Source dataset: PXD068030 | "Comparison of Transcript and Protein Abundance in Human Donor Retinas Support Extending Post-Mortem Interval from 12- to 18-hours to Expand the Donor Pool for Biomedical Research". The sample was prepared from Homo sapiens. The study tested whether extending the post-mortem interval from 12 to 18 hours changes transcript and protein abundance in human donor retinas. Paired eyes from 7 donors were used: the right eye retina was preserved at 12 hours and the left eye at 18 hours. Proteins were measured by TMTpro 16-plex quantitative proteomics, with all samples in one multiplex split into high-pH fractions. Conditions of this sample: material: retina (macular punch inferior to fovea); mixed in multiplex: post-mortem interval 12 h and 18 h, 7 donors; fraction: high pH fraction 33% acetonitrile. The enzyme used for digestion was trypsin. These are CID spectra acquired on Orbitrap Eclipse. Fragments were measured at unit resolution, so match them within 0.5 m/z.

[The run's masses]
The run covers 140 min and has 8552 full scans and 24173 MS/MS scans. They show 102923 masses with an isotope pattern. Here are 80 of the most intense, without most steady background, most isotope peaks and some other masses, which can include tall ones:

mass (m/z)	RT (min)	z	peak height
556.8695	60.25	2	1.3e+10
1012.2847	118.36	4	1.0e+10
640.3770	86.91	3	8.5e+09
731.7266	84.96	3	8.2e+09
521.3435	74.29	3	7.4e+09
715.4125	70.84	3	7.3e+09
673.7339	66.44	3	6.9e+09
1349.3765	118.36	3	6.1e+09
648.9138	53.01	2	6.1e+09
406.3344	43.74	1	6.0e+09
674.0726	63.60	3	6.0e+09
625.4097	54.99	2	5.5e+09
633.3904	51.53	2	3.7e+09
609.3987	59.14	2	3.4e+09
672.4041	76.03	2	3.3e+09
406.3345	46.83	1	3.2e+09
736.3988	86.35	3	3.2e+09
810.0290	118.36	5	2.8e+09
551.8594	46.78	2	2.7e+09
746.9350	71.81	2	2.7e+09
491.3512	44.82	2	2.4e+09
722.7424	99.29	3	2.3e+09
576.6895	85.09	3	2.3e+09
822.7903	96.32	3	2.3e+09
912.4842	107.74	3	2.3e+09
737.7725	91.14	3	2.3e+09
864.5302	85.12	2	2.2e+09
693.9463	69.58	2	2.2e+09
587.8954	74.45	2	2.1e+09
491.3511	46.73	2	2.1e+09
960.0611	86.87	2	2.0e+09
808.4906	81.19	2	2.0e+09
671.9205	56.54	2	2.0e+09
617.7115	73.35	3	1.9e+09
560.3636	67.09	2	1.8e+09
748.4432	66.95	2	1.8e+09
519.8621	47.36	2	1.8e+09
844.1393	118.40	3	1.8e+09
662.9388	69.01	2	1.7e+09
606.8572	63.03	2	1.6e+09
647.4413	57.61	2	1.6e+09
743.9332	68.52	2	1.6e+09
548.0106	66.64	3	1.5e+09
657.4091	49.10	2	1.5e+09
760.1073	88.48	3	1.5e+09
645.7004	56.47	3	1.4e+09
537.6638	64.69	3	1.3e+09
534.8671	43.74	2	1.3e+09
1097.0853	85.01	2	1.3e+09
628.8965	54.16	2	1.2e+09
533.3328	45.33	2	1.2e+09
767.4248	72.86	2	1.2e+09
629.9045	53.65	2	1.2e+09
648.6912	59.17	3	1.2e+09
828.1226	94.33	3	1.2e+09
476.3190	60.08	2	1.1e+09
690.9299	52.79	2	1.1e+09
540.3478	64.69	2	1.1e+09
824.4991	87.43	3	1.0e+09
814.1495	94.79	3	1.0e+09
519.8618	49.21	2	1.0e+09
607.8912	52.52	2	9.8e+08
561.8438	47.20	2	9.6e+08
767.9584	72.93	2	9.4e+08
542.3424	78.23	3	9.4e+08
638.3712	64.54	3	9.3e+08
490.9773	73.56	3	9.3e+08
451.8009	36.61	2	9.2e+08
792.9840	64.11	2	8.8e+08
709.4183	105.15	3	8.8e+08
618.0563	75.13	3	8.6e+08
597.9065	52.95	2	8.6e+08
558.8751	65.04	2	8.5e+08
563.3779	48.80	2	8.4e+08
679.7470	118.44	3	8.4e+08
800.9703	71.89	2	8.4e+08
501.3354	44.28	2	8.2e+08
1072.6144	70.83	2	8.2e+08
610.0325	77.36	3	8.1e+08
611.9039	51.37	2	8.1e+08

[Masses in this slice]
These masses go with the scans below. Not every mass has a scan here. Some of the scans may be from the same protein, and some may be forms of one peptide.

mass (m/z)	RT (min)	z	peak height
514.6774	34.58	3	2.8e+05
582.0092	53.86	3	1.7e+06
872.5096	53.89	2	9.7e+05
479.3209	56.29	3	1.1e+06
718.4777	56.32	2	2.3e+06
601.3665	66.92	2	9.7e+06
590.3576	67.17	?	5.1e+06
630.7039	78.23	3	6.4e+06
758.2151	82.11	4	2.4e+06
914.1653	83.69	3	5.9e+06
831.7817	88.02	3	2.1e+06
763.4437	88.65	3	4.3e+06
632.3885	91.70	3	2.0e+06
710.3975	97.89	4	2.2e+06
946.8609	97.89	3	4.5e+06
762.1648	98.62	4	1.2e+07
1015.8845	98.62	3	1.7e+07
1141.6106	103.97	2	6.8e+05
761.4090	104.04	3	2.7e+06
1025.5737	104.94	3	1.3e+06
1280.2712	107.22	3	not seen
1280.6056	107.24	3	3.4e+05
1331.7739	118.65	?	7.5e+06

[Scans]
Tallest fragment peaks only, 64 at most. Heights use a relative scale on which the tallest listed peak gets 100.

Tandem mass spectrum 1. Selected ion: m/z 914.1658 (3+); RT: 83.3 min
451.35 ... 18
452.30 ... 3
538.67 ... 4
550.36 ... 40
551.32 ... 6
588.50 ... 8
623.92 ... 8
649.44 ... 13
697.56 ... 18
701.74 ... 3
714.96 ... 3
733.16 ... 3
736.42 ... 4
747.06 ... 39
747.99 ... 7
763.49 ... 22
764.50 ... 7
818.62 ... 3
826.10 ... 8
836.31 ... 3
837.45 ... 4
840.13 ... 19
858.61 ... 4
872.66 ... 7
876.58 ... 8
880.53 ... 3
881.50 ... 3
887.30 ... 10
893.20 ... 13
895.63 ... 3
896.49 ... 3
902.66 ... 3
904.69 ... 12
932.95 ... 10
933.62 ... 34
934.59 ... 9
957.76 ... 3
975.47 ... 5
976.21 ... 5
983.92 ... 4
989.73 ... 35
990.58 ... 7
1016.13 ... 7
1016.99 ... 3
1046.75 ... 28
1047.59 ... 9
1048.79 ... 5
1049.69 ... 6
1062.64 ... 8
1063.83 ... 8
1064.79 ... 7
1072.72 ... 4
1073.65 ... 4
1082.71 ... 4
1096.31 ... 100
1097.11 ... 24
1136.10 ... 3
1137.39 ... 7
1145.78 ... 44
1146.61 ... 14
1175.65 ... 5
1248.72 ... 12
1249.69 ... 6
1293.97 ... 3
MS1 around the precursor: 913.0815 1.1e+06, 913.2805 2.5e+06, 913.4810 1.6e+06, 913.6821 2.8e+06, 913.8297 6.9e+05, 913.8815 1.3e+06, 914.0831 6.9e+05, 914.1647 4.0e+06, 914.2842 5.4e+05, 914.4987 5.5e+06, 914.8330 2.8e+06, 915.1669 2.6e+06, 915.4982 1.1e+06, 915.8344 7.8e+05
Leading candidate: [TMTpro]-YMHSGPVVAM[Oxidation]VWEGLNVVK[TMTpro]
Probability: 99%
Ion assignments:
  451.35 y1+
  452.30 y1+ 13C
  550.36 y2+
  551.32 y2+ 13C
  623.92 b9++
  649.44 y3+
  697.56 b10++
  736.42 b3+
  747.06 b11++
  763.49 y4+
  764.50 y4+ 13C
  840.13 b12++
  858.61 y5-H2O+
  876.58 y5+
  880.53 b5+
  904.69 b13++
  932.95 b14++
  933.62 y6+
  934.59 y6+ 13C
  989.73 b15++
  1046.75 b16++
  1062.64 y7+
  1096.31 b17++
  1145.78 b18++
  1175.65 b8+
  1248.72 y8+
  1249.69 y8+ 13C

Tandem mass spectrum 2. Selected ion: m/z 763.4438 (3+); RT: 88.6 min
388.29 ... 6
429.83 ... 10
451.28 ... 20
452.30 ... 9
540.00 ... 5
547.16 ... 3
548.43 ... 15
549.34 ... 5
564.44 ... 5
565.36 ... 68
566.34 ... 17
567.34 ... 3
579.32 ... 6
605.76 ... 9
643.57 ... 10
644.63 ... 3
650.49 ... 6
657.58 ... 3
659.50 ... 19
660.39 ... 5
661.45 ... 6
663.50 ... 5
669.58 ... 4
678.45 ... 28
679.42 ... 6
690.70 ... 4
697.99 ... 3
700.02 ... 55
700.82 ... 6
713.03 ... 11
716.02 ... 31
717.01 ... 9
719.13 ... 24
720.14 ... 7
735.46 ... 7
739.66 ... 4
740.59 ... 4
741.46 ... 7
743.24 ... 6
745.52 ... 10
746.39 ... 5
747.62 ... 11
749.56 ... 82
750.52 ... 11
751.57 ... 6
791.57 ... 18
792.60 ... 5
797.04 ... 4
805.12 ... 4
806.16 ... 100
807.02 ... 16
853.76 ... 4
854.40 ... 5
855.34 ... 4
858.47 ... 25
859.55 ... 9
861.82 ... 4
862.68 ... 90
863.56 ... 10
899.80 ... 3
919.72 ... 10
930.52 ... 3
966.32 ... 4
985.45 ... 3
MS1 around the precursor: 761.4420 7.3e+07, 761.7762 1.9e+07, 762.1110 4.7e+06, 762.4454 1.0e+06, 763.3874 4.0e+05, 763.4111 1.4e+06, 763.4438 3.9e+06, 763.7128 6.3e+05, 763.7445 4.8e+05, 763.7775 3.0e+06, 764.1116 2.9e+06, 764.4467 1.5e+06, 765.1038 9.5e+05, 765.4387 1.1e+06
Leading candidate: [TMTpro]-YC[Carbamidomethyl]ILTDSQLVLLNK[TMTpro]
Probability: 99%
Ion assignments:
  451.28 y1+
  548.43 y2-NH3+
  549.34 y2-NH3+ 13C
  565.36 y2+
  643.57 b8++
  678.45 y3+
  679.42 y3+ 13C
  700.02 b9++
  741.46 b3+
  749.56 b10++
  791.57 y4+
  792.60 y4+ 13C
  806.16 b11++
  854.40 b4+
  862.68 b12++
  919.72 b13++

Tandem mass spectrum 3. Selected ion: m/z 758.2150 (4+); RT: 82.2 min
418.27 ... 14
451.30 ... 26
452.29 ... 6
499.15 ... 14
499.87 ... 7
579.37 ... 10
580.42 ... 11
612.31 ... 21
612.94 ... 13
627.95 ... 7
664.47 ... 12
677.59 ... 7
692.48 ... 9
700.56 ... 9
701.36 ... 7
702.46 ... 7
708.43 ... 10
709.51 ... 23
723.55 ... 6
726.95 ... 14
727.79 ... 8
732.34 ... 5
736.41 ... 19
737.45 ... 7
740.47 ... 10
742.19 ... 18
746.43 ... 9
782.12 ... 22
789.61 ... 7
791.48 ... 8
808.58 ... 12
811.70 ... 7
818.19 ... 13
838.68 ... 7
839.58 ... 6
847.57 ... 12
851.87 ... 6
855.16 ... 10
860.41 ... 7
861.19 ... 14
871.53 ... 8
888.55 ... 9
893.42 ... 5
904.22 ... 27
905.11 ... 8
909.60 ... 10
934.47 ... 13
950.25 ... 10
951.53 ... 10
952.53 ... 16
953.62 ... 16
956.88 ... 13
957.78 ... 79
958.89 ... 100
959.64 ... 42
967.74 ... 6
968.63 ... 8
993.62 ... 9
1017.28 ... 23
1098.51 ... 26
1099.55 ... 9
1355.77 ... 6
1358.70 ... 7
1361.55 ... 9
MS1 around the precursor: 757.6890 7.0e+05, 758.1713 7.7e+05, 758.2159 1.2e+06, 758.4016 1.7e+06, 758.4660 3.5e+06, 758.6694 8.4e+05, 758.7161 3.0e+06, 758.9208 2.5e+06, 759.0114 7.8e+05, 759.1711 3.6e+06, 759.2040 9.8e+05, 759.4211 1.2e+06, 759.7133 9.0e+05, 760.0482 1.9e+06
Leading candidate: [TMTpro]-LK[TMTpro]FPEPQEVVEELK[TMTpro]K[TMTpro]
Probability: 99%
Ion assignments:
  418.27 b1+
  451.30 y1+
  452.29 y1+ 13C
  499.15 y3++ or b3++
  612.31 b5++
  627.95 y5++
  677.59 y6++
  726.95 y7++
  789.61 b8++
  791.48 y8++
  888.55 b10++
  904.22 y10++
  968.63 y11++
  1017.28 y12++

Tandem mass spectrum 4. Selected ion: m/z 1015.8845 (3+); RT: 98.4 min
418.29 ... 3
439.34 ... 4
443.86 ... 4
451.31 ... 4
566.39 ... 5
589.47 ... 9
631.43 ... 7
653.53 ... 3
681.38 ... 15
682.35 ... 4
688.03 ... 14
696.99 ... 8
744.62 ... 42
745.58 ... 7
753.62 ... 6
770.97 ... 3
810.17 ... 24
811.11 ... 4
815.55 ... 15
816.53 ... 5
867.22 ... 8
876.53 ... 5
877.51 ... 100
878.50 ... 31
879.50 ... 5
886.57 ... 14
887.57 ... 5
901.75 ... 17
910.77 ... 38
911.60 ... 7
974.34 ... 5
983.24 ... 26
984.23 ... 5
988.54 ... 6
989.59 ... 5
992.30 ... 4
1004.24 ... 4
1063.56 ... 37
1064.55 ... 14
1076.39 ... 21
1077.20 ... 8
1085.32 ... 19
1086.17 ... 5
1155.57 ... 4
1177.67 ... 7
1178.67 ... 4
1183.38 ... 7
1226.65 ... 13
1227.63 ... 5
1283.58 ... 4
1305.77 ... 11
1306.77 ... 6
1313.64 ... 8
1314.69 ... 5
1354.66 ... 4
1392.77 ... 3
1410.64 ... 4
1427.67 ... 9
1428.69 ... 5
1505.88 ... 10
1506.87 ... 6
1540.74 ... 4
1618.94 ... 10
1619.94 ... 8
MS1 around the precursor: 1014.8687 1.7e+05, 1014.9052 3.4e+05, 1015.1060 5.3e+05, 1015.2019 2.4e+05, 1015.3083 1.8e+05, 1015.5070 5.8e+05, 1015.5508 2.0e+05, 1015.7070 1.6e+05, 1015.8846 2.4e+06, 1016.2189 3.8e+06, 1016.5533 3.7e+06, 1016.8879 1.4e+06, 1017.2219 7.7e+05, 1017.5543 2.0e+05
Leading candidate: [TMTpro]-INVLAAQYQSLLNSYGEPVDDK[TMTpro]
Probability: 99%
Ion assignments:
  418.29 b1+
  439.34 y5++
  451.31 y1+
  566.39 y2+
  589.47 b8++
  631.43 b3+
  681.38 y3+
  682.35 y3+ 13C
  696.99 b10++
  744.62 b11-H2O++ or b4+
  753.62 b11++
  770.97 y11++
  810.17 b12++
  815.55 b5+
  816.53 b5+ 13C
  867.22 b13++
  877.51 y5+
  878.50 y5+ 13C
  886.57 b6+
  887.57 b6+ 13C
  901.75 b14-H2O++
  910.77 b14++
  983.24 b15-H2O++
  988.54 y6-H2O+
  992.30 b15++
  1063.56 y7+
  1064.55 y7+ 13C
  1085.32 b17++
  1177.67 b8+
  1178.67 b8+ 13C
  1183.38 b19++
  1226.65 y8+
  1227.63 y8+ 13C
  1305.77 b9+
  1306.77 b9+ 13C
  1313.64 y9+
  1392.77 b10+
  1410.64 y10-NH3+
  1427.67 y10+
  1428.69 y10+ 13C
  1505.88 b11+
  1506.87 b11+ 13C
  1540.74 y11+
  1618.94 b12+
  1619.94 b12+ 13C

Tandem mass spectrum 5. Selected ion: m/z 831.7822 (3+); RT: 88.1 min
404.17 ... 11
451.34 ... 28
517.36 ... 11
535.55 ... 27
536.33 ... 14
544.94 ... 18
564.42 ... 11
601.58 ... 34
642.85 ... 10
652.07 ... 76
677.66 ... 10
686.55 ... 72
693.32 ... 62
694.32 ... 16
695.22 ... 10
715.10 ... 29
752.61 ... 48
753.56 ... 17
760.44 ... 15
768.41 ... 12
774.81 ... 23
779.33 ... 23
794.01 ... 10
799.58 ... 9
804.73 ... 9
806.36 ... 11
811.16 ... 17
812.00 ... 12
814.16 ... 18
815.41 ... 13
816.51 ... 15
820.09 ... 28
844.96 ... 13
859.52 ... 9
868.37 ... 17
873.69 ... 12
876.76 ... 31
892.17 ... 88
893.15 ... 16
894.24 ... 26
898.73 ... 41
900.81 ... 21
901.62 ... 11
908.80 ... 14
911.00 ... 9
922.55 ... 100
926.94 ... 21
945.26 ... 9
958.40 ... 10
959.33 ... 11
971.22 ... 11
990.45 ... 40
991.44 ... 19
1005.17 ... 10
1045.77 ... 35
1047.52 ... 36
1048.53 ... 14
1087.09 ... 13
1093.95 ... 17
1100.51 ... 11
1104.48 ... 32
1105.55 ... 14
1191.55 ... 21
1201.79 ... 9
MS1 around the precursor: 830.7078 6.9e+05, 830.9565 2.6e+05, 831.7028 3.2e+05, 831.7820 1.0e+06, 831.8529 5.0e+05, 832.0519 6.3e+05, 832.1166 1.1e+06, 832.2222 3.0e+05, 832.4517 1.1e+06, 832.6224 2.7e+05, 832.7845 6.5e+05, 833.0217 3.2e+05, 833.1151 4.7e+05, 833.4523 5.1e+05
Leading candidate: [TMTpro]-LVSGVLGSALTSGGPSLSAMGN[Deamidated]GR
Probability: 90%
Ion assignments:
  404.17 y4+
  517.36 b2+
  601.58 b10++
  652.07 b11++
  686.55 b12-H2O++
  693.32 y7+
  694.32 y7+ 13C
  715.10 b13-H2O++
  752.61 b14++
  760.44 b5+
  806.36 y8+
  811.16 y18++
  844.96 b16++
  873.69 b6+
  892.17 b17-H2O++
  971.22 b19-H2O++
  990.45 y10+
  991.44 y10+ 13C
  1045.77 b20++
  1047.52 y11+
  1048.53 y11+ 13C
  1104.48 y12+
  1105.55 y12+ 13C
  1191.55 y13+
  1201.79 b10+

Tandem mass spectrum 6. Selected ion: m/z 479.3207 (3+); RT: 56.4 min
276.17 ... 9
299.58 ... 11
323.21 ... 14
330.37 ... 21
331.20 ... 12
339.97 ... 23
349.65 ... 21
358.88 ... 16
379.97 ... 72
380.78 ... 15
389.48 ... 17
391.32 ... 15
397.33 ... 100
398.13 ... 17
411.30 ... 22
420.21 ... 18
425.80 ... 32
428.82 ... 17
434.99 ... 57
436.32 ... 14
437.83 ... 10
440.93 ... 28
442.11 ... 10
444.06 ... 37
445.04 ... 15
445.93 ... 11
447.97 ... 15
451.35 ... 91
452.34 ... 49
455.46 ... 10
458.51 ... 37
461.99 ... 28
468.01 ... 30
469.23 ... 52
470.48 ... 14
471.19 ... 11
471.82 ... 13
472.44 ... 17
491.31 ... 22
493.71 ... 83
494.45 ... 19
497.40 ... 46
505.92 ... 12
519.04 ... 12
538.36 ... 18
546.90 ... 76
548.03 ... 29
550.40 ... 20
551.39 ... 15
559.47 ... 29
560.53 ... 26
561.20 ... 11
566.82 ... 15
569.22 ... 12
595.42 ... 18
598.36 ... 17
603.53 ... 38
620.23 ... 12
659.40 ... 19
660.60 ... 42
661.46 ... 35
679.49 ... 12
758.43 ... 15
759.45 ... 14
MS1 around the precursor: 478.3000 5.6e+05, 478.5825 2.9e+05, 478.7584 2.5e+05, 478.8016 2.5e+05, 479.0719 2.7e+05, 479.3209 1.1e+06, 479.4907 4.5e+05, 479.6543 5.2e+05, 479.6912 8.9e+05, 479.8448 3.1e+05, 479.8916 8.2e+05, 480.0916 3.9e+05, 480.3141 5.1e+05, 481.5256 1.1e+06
Leading candidate: [TMTpro]-GLALVQVK[TMTpro]
Probability: 90%
Ion assignments:
  330.37 b4++
  379.97 b5++
  389.48 y4++
  434.99 b6-H2O++
  444.06 b6++
  451.35 y1+
  493.71 b7++
  550.40 y2+
  659.40 b4+
  758.43 b5+

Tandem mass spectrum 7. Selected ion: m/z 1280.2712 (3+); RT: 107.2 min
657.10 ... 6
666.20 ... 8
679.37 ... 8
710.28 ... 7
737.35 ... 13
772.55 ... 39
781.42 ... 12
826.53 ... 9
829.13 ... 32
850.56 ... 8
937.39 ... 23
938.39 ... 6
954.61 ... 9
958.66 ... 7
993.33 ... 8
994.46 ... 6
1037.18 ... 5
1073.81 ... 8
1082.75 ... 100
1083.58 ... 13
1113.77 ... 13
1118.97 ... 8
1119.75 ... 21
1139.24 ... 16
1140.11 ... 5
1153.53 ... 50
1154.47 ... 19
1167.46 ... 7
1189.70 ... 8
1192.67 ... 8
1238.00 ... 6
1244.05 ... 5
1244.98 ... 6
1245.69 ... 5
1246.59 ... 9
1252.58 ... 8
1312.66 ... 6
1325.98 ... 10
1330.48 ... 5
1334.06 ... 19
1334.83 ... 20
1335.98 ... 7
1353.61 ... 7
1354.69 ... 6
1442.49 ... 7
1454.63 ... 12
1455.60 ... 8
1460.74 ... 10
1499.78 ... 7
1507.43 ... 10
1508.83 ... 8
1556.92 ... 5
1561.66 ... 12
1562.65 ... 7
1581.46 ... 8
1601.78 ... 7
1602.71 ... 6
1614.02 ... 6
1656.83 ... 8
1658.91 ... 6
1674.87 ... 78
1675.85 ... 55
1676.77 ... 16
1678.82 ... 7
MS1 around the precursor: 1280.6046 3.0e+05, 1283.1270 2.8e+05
Leading candidate: [TMTpro]-NLFFQC[Carbamidomethyl]MSQTLPTSNYFTTVSESLADDSSSR with an M+1 precursor
Probability: 99%
Ion assignments:
  666.20 y6+
  679.37 b3+
  737.35 y7+
  781.42 b10++
  826.53 b4+
  850.56 y8+
  937.39 y9+
  938.39 y9+ 13C
  954.61 b5+
  1082.75 y20++
  1118.97 b16++
  1139.24 y21++
  1153.53 y11+
  1154.47 y11+ 13C
  1189.70 y22++
  1192.67 b17++
  1245.69 b7+
  1252.58 y12+
  1353.61 y13+
  1354.69 y13+ 13C
  1454.63 y14+
  1455.60 y14+ 13C
  1460.74 b9+
  1561.66 b10+
  1562.65 b10+ 13C
  1601.78 y15+
  1602.71 y15+ 13C
  1656.83 b11-H2O+
  1674.87 b11+
  1675.85 b11+ 13C

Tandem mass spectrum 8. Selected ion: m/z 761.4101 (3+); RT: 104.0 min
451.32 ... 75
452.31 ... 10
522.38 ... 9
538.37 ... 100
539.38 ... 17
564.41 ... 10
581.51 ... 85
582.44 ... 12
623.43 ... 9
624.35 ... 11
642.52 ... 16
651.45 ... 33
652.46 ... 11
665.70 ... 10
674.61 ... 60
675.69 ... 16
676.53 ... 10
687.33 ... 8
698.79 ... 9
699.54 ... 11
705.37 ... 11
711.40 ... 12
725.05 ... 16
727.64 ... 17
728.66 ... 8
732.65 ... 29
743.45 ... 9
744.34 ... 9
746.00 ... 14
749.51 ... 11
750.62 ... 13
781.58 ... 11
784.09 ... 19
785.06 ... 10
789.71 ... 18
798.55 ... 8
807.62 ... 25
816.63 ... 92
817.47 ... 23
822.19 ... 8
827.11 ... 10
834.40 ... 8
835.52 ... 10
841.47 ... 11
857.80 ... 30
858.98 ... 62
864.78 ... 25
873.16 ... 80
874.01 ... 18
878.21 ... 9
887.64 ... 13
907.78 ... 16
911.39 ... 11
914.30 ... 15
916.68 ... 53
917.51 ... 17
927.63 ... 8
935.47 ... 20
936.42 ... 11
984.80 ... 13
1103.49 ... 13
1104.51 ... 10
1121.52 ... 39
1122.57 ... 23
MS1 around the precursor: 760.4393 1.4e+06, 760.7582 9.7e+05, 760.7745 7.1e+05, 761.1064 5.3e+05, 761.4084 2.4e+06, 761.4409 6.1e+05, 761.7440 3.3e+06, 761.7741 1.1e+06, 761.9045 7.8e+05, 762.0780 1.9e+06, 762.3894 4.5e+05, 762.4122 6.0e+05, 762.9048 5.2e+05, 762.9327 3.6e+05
Leading candidate: NSLFGSVETWPWQVLSK[TMTpro]
Probability: 99%
Ion assignments:
  451.32 y1+
  452.31 y1+ 13C
  538.37 y2+
  539.38 y2+ 13C
  581.51 y7++
  651.45 y3+
  652.46 y3+ 13C
  674.61 y8++
  687.33 b7-H2O+
  705.37 b7+
  725.05 y9++
  750.62 y4+
  789.71 y10++
  816.63 b14++
  834.40 b8+
  873.16 b15++
  916.68 b16++
  935.47 b9+
  936.42 b9+ 13C
  984.80 y14++
  1103.49 b10-H2O+
  1104.51 b10-H2O+ 13C
  1121.52 b10+
  1122.57 b10+ 13C

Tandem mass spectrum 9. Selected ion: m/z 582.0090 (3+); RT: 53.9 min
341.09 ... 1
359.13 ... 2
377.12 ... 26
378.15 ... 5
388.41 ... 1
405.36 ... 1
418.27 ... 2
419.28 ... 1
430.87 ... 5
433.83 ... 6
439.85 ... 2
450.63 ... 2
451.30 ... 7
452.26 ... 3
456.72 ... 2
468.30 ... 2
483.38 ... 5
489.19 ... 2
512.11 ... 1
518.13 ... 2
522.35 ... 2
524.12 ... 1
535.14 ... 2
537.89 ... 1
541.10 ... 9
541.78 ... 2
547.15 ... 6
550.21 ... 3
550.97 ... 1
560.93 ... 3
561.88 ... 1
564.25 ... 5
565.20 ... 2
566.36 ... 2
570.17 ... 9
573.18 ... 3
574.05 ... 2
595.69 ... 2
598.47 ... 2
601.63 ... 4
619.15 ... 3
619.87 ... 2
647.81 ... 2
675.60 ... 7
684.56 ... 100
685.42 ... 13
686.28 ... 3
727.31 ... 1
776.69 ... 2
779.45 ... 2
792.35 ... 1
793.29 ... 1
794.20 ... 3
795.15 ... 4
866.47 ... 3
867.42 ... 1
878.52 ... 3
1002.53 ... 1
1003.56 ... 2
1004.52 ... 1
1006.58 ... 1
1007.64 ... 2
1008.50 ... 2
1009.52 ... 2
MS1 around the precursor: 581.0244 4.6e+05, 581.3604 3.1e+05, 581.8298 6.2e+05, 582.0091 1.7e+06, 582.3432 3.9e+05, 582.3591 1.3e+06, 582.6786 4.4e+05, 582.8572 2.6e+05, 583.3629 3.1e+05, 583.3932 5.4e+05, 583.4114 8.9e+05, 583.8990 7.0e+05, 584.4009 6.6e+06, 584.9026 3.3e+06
Leading candidate: [TMTpro]-LYPTVGK[TMTpro]PSSS
Probability: 98%
Ion assignments:
  377.12 y4+
  378.15 y4+ 13C
  433.83 y6++
  483.38 y7++
  684.56 b7++
  776.69 b9++
  866.47 y6+
  867.42 y6+ 13C
  878.52 b5+

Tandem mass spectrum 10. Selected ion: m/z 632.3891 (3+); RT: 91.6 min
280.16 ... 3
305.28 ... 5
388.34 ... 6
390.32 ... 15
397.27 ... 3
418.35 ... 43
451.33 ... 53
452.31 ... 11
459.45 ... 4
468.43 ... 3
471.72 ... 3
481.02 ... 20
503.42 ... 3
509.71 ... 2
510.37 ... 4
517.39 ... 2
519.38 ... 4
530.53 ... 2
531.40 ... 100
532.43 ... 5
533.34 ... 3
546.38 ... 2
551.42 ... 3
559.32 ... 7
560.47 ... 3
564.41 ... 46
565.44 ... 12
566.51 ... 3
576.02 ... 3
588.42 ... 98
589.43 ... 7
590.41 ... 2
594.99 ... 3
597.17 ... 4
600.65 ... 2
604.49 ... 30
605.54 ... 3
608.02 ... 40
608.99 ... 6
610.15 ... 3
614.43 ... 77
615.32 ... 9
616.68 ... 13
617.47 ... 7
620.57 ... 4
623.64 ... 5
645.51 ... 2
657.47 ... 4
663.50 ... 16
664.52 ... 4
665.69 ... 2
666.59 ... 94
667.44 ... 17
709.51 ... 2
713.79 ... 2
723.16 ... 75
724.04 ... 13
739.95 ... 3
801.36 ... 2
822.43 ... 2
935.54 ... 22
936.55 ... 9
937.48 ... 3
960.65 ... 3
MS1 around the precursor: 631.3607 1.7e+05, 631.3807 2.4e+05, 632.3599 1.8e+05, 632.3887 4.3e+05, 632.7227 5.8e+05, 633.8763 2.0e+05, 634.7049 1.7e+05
Leading candidate: [TMTpro]-ALDMSLPSLVLK[TMTpro]
Probability: 99%
Ion assignments:
  451.33 y1+
  452.31 y1+ 13C
  481.02 y6++
  546.38 y2-H2O+
  564.41 y2+
  565.44 y2+ 13C
  604.49 b3+
  605.54 b3+ 13C
  608.02 b9-H2O++
  616.68 b9++
  645.51 y3-H2O+
  663.50 y3+
  664.52 y3+ 13C
  666.59 b10++
  723.16 b11++
  822.43 b5+
  935.54 b6+
  936.55 b6+ 13C
  960.65 y6+

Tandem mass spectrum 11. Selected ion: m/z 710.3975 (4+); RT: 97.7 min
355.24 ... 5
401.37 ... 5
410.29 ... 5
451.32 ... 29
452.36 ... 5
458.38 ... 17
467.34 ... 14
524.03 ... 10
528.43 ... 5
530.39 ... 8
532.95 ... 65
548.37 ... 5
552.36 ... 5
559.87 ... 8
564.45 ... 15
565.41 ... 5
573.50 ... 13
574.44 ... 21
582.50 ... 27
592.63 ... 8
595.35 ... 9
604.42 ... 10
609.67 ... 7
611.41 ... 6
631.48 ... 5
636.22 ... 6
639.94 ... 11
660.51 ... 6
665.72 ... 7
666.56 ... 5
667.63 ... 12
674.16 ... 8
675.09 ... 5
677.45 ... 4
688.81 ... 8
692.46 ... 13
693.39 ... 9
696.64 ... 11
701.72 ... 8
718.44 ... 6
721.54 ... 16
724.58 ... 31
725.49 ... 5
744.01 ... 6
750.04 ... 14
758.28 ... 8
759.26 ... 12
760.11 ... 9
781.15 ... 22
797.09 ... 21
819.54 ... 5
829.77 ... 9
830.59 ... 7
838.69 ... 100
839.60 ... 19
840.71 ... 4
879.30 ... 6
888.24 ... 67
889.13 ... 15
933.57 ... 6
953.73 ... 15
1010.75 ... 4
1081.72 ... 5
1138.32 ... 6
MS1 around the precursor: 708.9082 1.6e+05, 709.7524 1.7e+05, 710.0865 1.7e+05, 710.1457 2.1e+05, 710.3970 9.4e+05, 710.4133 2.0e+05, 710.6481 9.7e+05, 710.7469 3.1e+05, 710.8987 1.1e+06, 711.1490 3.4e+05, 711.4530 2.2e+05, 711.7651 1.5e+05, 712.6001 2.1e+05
Leading candidate: [TMTpro]-VTVNTNMVDLNDYLQHILK[TMTpro]
Probability: 99%
Ion assignments:
  451.32 y1+
  452.36 y1+ 13C
  528.43 y6++
  532.95 b7++
  564.45 y2+
  565.41 y2+ 13C
  582.50 b8++
  592.63 y12+++
  604.42 b3+
  639.94 b9++
  660.51 y3-NH3+
  667.63 y8++
  674.16 y14+++
  677.45 y3+
  696.64 b10++
  718.44 b4+
  724.58 y9++
  781.15 y10++
  819.54 b5+
  838.69 y11++
  888.24 y12++
  933.57 b6+
  953.73 y13++
  1010.75 y14++
  1081.72 b16++
  1138.32 b17++

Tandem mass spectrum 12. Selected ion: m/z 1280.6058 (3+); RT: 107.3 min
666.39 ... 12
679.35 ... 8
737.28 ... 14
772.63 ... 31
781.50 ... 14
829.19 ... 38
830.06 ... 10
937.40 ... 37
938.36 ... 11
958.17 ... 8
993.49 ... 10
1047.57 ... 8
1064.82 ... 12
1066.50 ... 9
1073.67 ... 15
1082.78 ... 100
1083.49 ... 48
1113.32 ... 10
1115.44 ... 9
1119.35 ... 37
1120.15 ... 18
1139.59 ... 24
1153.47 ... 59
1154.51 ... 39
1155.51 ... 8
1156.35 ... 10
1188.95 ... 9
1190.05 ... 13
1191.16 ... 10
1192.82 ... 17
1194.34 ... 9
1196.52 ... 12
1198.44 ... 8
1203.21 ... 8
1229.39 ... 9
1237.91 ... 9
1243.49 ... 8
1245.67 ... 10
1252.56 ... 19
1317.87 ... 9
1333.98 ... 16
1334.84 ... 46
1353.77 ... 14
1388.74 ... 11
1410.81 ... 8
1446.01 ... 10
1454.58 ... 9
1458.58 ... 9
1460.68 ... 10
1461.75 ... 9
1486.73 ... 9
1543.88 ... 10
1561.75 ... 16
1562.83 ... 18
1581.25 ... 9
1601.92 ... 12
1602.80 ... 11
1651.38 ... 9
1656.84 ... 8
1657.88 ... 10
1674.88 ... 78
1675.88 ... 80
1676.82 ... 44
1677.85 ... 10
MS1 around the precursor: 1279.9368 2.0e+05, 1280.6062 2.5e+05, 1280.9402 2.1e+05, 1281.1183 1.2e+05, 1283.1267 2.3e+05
Leading candidate: [TMTpro]-NLFFQC[Carbamidomethyl]MSQTLPTSNYFTTVSESLADDSSSR with an M+2 precursor
Probability: 80%
Runners-up: [TMTpro]-NLFFQC[Carbamidomethyl]MSQTLPTSN[Deamidated]YFTTVSESLADDSSSR with an M+1 precursor, probability 10%
The extra dalton could be deamidation or an isotope peak.
Ion assignments (top candidate):
  666.39 y6+
  679.35 b3+
  737.28 y7+
  937.40 y9+
  938.36 y9+ 13C
  1066.50 y10+
  1082.78 y20++
  1119.35 b16++
  1153.47 y11+
  1154.51 y11+ 13C
  1190.05 y22++
  1192.82 b17++
  1245.67 b7+
  1252.56 y12+
  1353.77 y25-H2O++ or y13+
  1454.58 y14+
  1460.68 b9+
  1461.75 b9+ 13C
  1561.75 b10+
  1562.83 b10+ 13C
  1656.84 b11-H2O+
  1674.88 b11+
  1675.88 b11+ 13C

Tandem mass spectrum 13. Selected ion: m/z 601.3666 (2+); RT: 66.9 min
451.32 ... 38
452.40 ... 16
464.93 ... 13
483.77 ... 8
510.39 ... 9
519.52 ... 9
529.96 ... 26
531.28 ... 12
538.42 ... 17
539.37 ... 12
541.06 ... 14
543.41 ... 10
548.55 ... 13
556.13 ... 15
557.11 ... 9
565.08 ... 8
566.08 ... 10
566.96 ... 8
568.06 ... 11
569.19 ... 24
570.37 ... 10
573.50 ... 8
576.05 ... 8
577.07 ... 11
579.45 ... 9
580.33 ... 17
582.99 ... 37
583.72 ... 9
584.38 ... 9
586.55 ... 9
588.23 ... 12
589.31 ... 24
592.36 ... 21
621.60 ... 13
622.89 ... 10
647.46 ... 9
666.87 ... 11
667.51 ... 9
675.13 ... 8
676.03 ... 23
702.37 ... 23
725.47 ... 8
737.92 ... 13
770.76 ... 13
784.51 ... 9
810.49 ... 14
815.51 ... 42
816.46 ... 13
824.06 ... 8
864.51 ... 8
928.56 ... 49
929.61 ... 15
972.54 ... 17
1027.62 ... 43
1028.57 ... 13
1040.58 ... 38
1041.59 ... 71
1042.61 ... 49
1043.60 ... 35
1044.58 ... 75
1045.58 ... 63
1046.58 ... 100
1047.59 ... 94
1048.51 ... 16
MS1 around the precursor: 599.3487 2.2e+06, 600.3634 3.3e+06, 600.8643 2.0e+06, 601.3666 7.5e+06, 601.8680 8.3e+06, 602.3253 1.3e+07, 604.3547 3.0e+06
Leading candidate: [TMTpro]-SYFLIVR
Probability: 90%
Ion assignments:
  592.36 precursor-H2O++
  647.46 y5+
  702.37 b3+
  810.49 y6+
  815.51 b4+
  816.46 b4+ 13C
  928.56 b5+
  929.61 b5+ 13C
  1027.62 b6+
  1028.57 b6+ 13C

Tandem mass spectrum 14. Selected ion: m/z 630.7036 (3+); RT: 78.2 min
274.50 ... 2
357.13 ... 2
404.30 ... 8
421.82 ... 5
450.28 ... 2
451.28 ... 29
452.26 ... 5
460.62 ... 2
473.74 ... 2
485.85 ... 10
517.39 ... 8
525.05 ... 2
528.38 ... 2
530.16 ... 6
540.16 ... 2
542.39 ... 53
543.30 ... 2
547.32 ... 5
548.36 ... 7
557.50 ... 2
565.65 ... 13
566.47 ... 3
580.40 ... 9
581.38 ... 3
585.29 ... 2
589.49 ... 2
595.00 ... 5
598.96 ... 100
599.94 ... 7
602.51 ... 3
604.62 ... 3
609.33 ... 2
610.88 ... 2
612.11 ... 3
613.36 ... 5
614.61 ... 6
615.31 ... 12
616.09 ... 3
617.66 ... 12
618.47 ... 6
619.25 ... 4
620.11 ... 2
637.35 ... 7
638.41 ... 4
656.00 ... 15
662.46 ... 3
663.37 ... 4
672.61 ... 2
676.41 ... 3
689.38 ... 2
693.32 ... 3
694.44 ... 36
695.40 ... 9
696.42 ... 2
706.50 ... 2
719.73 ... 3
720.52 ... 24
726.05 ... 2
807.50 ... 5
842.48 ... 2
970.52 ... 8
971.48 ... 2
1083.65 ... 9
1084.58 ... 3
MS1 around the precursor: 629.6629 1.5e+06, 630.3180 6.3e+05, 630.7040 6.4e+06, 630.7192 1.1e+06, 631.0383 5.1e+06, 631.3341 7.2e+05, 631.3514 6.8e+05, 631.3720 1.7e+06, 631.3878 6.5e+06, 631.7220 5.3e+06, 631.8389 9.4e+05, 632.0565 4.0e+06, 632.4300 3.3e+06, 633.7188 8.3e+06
Leading candidate: [TMTpro]-YGLGFQIIGGEK[TMTpro]
Probability: 99%
Ion assignments:
  404.30 y5++
  451.28 y1+
  452.26 y1+ 13C
  485.85 b6++
  525.05 y7++
  542.39 b7++
  580.40 y2+
  581.38 y2+ 13C
  637.35 y3+
  656.00 b10++
  676.41 y4-H2O+
  694.44 y4+
  720.52 b11++
  807.50 y5+
  842.48 b5+
  970.52 b6+
  971.48 b6+ 13C
  1083.65 b7+
  1084.58 b7+ 13C

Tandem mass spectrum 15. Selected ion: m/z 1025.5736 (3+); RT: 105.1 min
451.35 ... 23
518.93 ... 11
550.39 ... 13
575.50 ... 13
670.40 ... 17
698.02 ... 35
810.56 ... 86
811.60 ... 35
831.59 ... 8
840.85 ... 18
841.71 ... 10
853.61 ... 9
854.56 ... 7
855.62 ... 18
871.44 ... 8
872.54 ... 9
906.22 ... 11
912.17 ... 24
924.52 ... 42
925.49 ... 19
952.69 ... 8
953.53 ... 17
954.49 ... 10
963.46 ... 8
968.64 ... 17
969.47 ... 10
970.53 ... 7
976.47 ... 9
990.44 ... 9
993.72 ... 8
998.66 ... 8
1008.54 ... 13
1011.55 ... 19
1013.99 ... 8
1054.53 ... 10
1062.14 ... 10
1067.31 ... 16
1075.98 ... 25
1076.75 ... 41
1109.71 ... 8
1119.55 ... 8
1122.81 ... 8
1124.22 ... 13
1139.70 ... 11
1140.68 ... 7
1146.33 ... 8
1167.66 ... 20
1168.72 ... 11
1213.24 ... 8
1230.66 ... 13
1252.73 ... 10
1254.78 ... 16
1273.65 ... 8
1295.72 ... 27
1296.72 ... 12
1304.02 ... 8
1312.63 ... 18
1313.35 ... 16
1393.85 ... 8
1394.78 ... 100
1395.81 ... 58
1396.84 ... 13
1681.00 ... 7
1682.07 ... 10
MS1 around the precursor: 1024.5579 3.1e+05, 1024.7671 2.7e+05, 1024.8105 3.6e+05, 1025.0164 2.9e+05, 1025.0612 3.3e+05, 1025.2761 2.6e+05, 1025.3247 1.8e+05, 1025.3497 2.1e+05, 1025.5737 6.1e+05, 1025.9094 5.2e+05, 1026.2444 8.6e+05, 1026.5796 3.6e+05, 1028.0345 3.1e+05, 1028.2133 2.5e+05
Leading candidate: [TMTpro]-ENEYLTLQVPAFLLQSNPYVK[TMTpro]
Probability: 99%
Ion assignments:
  451.35 y1+
  550.39 y2+
  698.02 b9++
  810.56 y4+
  811.60 y4+ 13C
  855.62 b12++
  912.17 b13++
  924.52 y5+
  925.49 y5+ 13C
  953.53 b5+
  968.64 b14++
  1011.55 y6+
  1054.53 b6+
  1067.31 b16-H2O++
  1075.98 b16++
  1124.22 b17-H2O++
  1139.70 y7+
  1140.68 y7+ 13C
  1167.66 b7+
  1168.72 b7+ 13C
  1252.73 y8+
  1295.72 b8+
  1296.72 b8+ 13C
  1394.78 b9+
  1395.81 b9+ 13C
  1681.00 y12+

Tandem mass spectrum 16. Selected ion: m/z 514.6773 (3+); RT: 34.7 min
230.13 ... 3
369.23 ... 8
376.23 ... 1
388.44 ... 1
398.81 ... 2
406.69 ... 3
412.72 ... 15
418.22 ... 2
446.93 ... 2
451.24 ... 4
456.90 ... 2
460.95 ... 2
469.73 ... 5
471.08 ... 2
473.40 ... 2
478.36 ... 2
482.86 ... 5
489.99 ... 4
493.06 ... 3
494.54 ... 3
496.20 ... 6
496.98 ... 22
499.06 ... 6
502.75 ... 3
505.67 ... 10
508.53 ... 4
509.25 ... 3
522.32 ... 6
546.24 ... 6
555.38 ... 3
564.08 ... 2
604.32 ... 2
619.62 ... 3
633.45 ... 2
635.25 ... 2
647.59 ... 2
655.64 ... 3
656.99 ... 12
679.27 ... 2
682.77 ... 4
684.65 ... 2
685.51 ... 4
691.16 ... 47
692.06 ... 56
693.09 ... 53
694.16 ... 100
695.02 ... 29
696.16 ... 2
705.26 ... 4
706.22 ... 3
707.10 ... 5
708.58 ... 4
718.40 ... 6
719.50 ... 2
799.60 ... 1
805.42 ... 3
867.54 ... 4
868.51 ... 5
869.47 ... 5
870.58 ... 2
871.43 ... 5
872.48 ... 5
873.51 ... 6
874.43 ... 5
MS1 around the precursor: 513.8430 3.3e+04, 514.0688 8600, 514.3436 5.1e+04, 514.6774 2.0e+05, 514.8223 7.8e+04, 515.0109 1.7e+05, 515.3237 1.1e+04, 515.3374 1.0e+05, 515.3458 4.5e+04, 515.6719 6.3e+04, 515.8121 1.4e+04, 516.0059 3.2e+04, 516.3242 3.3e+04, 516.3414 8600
Leading candidate: no peptide assigned

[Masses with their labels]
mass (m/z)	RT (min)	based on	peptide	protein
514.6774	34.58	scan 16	unassigned	-
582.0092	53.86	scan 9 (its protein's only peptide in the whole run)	[TMTpro]-LYPTVGK[TMTpro]PSSS	MTFP1 (rests on one peptide)
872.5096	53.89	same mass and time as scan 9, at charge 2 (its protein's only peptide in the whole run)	[TMTpro]-LYPTVGK[TMTpro]PSSS	MTFP1 (rests on one peptide)
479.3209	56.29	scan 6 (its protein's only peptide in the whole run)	[TMTpro]-GLALVQVK[TMTpro]	RREB1 (rests on one peptide)
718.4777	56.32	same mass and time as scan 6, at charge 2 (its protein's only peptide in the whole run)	[TMTpro]-GLALVQVK[TMTpro]	RREB1 (rests on one peptide)
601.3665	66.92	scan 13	[TMTpro]-SYFLIVR	DNM1L
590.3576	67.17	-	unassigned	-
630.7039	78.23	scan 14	[TMTpro]-YGLGFQIIGGEK[TMTpro]	PTPN13
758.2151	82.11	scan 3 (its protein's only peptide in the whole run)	[TMTpro]-LK[TMTpro]FPEPQEVVEELK[TMTpro]K[TMTpro]	SELENOH (rests on one peptide)
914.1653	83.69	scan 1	[TMTpro]-YMHSGPVVAM[Oxidation]VWEGLNVVK[TMTpro]	NME1 (or a close relative)
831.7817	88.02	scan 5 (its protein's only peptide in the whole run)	[TMTpro]-LVSGVLGSALTSGGPSLSAMGN[Deamidated]GR	KDM3B (rests on one peptide)
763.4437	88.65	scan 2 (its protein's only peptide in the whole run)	[TMTpro]-YC[Carbamidomethyl]ILTDSQLVLLNK[TMTpro]	RASAL2 (rests on one peptide)
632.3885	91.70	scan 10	[TMTpro]-ALDMSLPSLVLK[TMTpro]	PTPN13
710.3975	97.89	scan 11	[TMTpro]-VTVNTNMVDLNDYLQHILK[TMTpro]	COPB1
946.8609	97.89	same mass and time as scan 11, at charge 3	[TMTpro]-VTVNTNMVDLNDYLQHILK[TMTpro]	COPB1
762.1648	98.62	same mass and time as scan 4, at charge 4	[TMTpro]-INVLAAQYQSLLNSYGEPVDDK[TMTpro]	DNM1L
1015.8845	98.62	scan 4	[TMTpro]-INVLAAQYQSLLNSYGEPVDDK[TMTpro]	DNM1L
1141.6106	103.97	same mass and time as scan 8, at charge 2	NSLFGSVETWPWQVLSK[TMTpro]	HEBP1
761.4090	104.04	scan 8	NSLFGSVETWPWQVLSK[TMTpro]	HEBP1
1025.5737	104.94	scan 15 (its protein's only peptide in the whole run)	[TMTpro]-ENEYLTLQVPAFLLQSNPYVK[TMTpro]	INTS8 (rests on one peptide)
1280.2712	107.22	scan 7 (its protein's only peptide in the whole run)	[TMTpro]-NLFFQC[Carbamidomethyl]MSQTLPTSNYFTTVSESLADDSSSR with an M+1 precursor	KDM3B (rests on one peptide)
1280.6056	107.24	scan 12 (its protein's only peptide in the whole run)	[TMTpro]-NLFFQC[Carbamidomethyl]MSQTLPTSNYFTTVSESLADDSSSR with an M+2 precursor (uncertain)	KDM3B (rests on one peptide)
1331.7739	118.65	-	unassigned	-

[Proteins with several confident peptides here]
- Scans 4 and 13: 2 peptides of Dynamin-1-like protein (DNM1L, O00429). These scans cover residues 308-329 and 653-659 of its 736 residues.
- Scans 5, 7 and 12: 2 peptides of Lysine-specific demethylase 3B (KDM3B, Q7LBC6). These scans cover residues 524-554 and 701-724 of its 1761 residues.
- Scans 10 and 14: 2 peptides of Tyrosine-protein phosphatase non-receptor type 13 (PTPN13, Q12923). These scans cover residues 1102-1113 and 1950-1961 of its 2485 residues.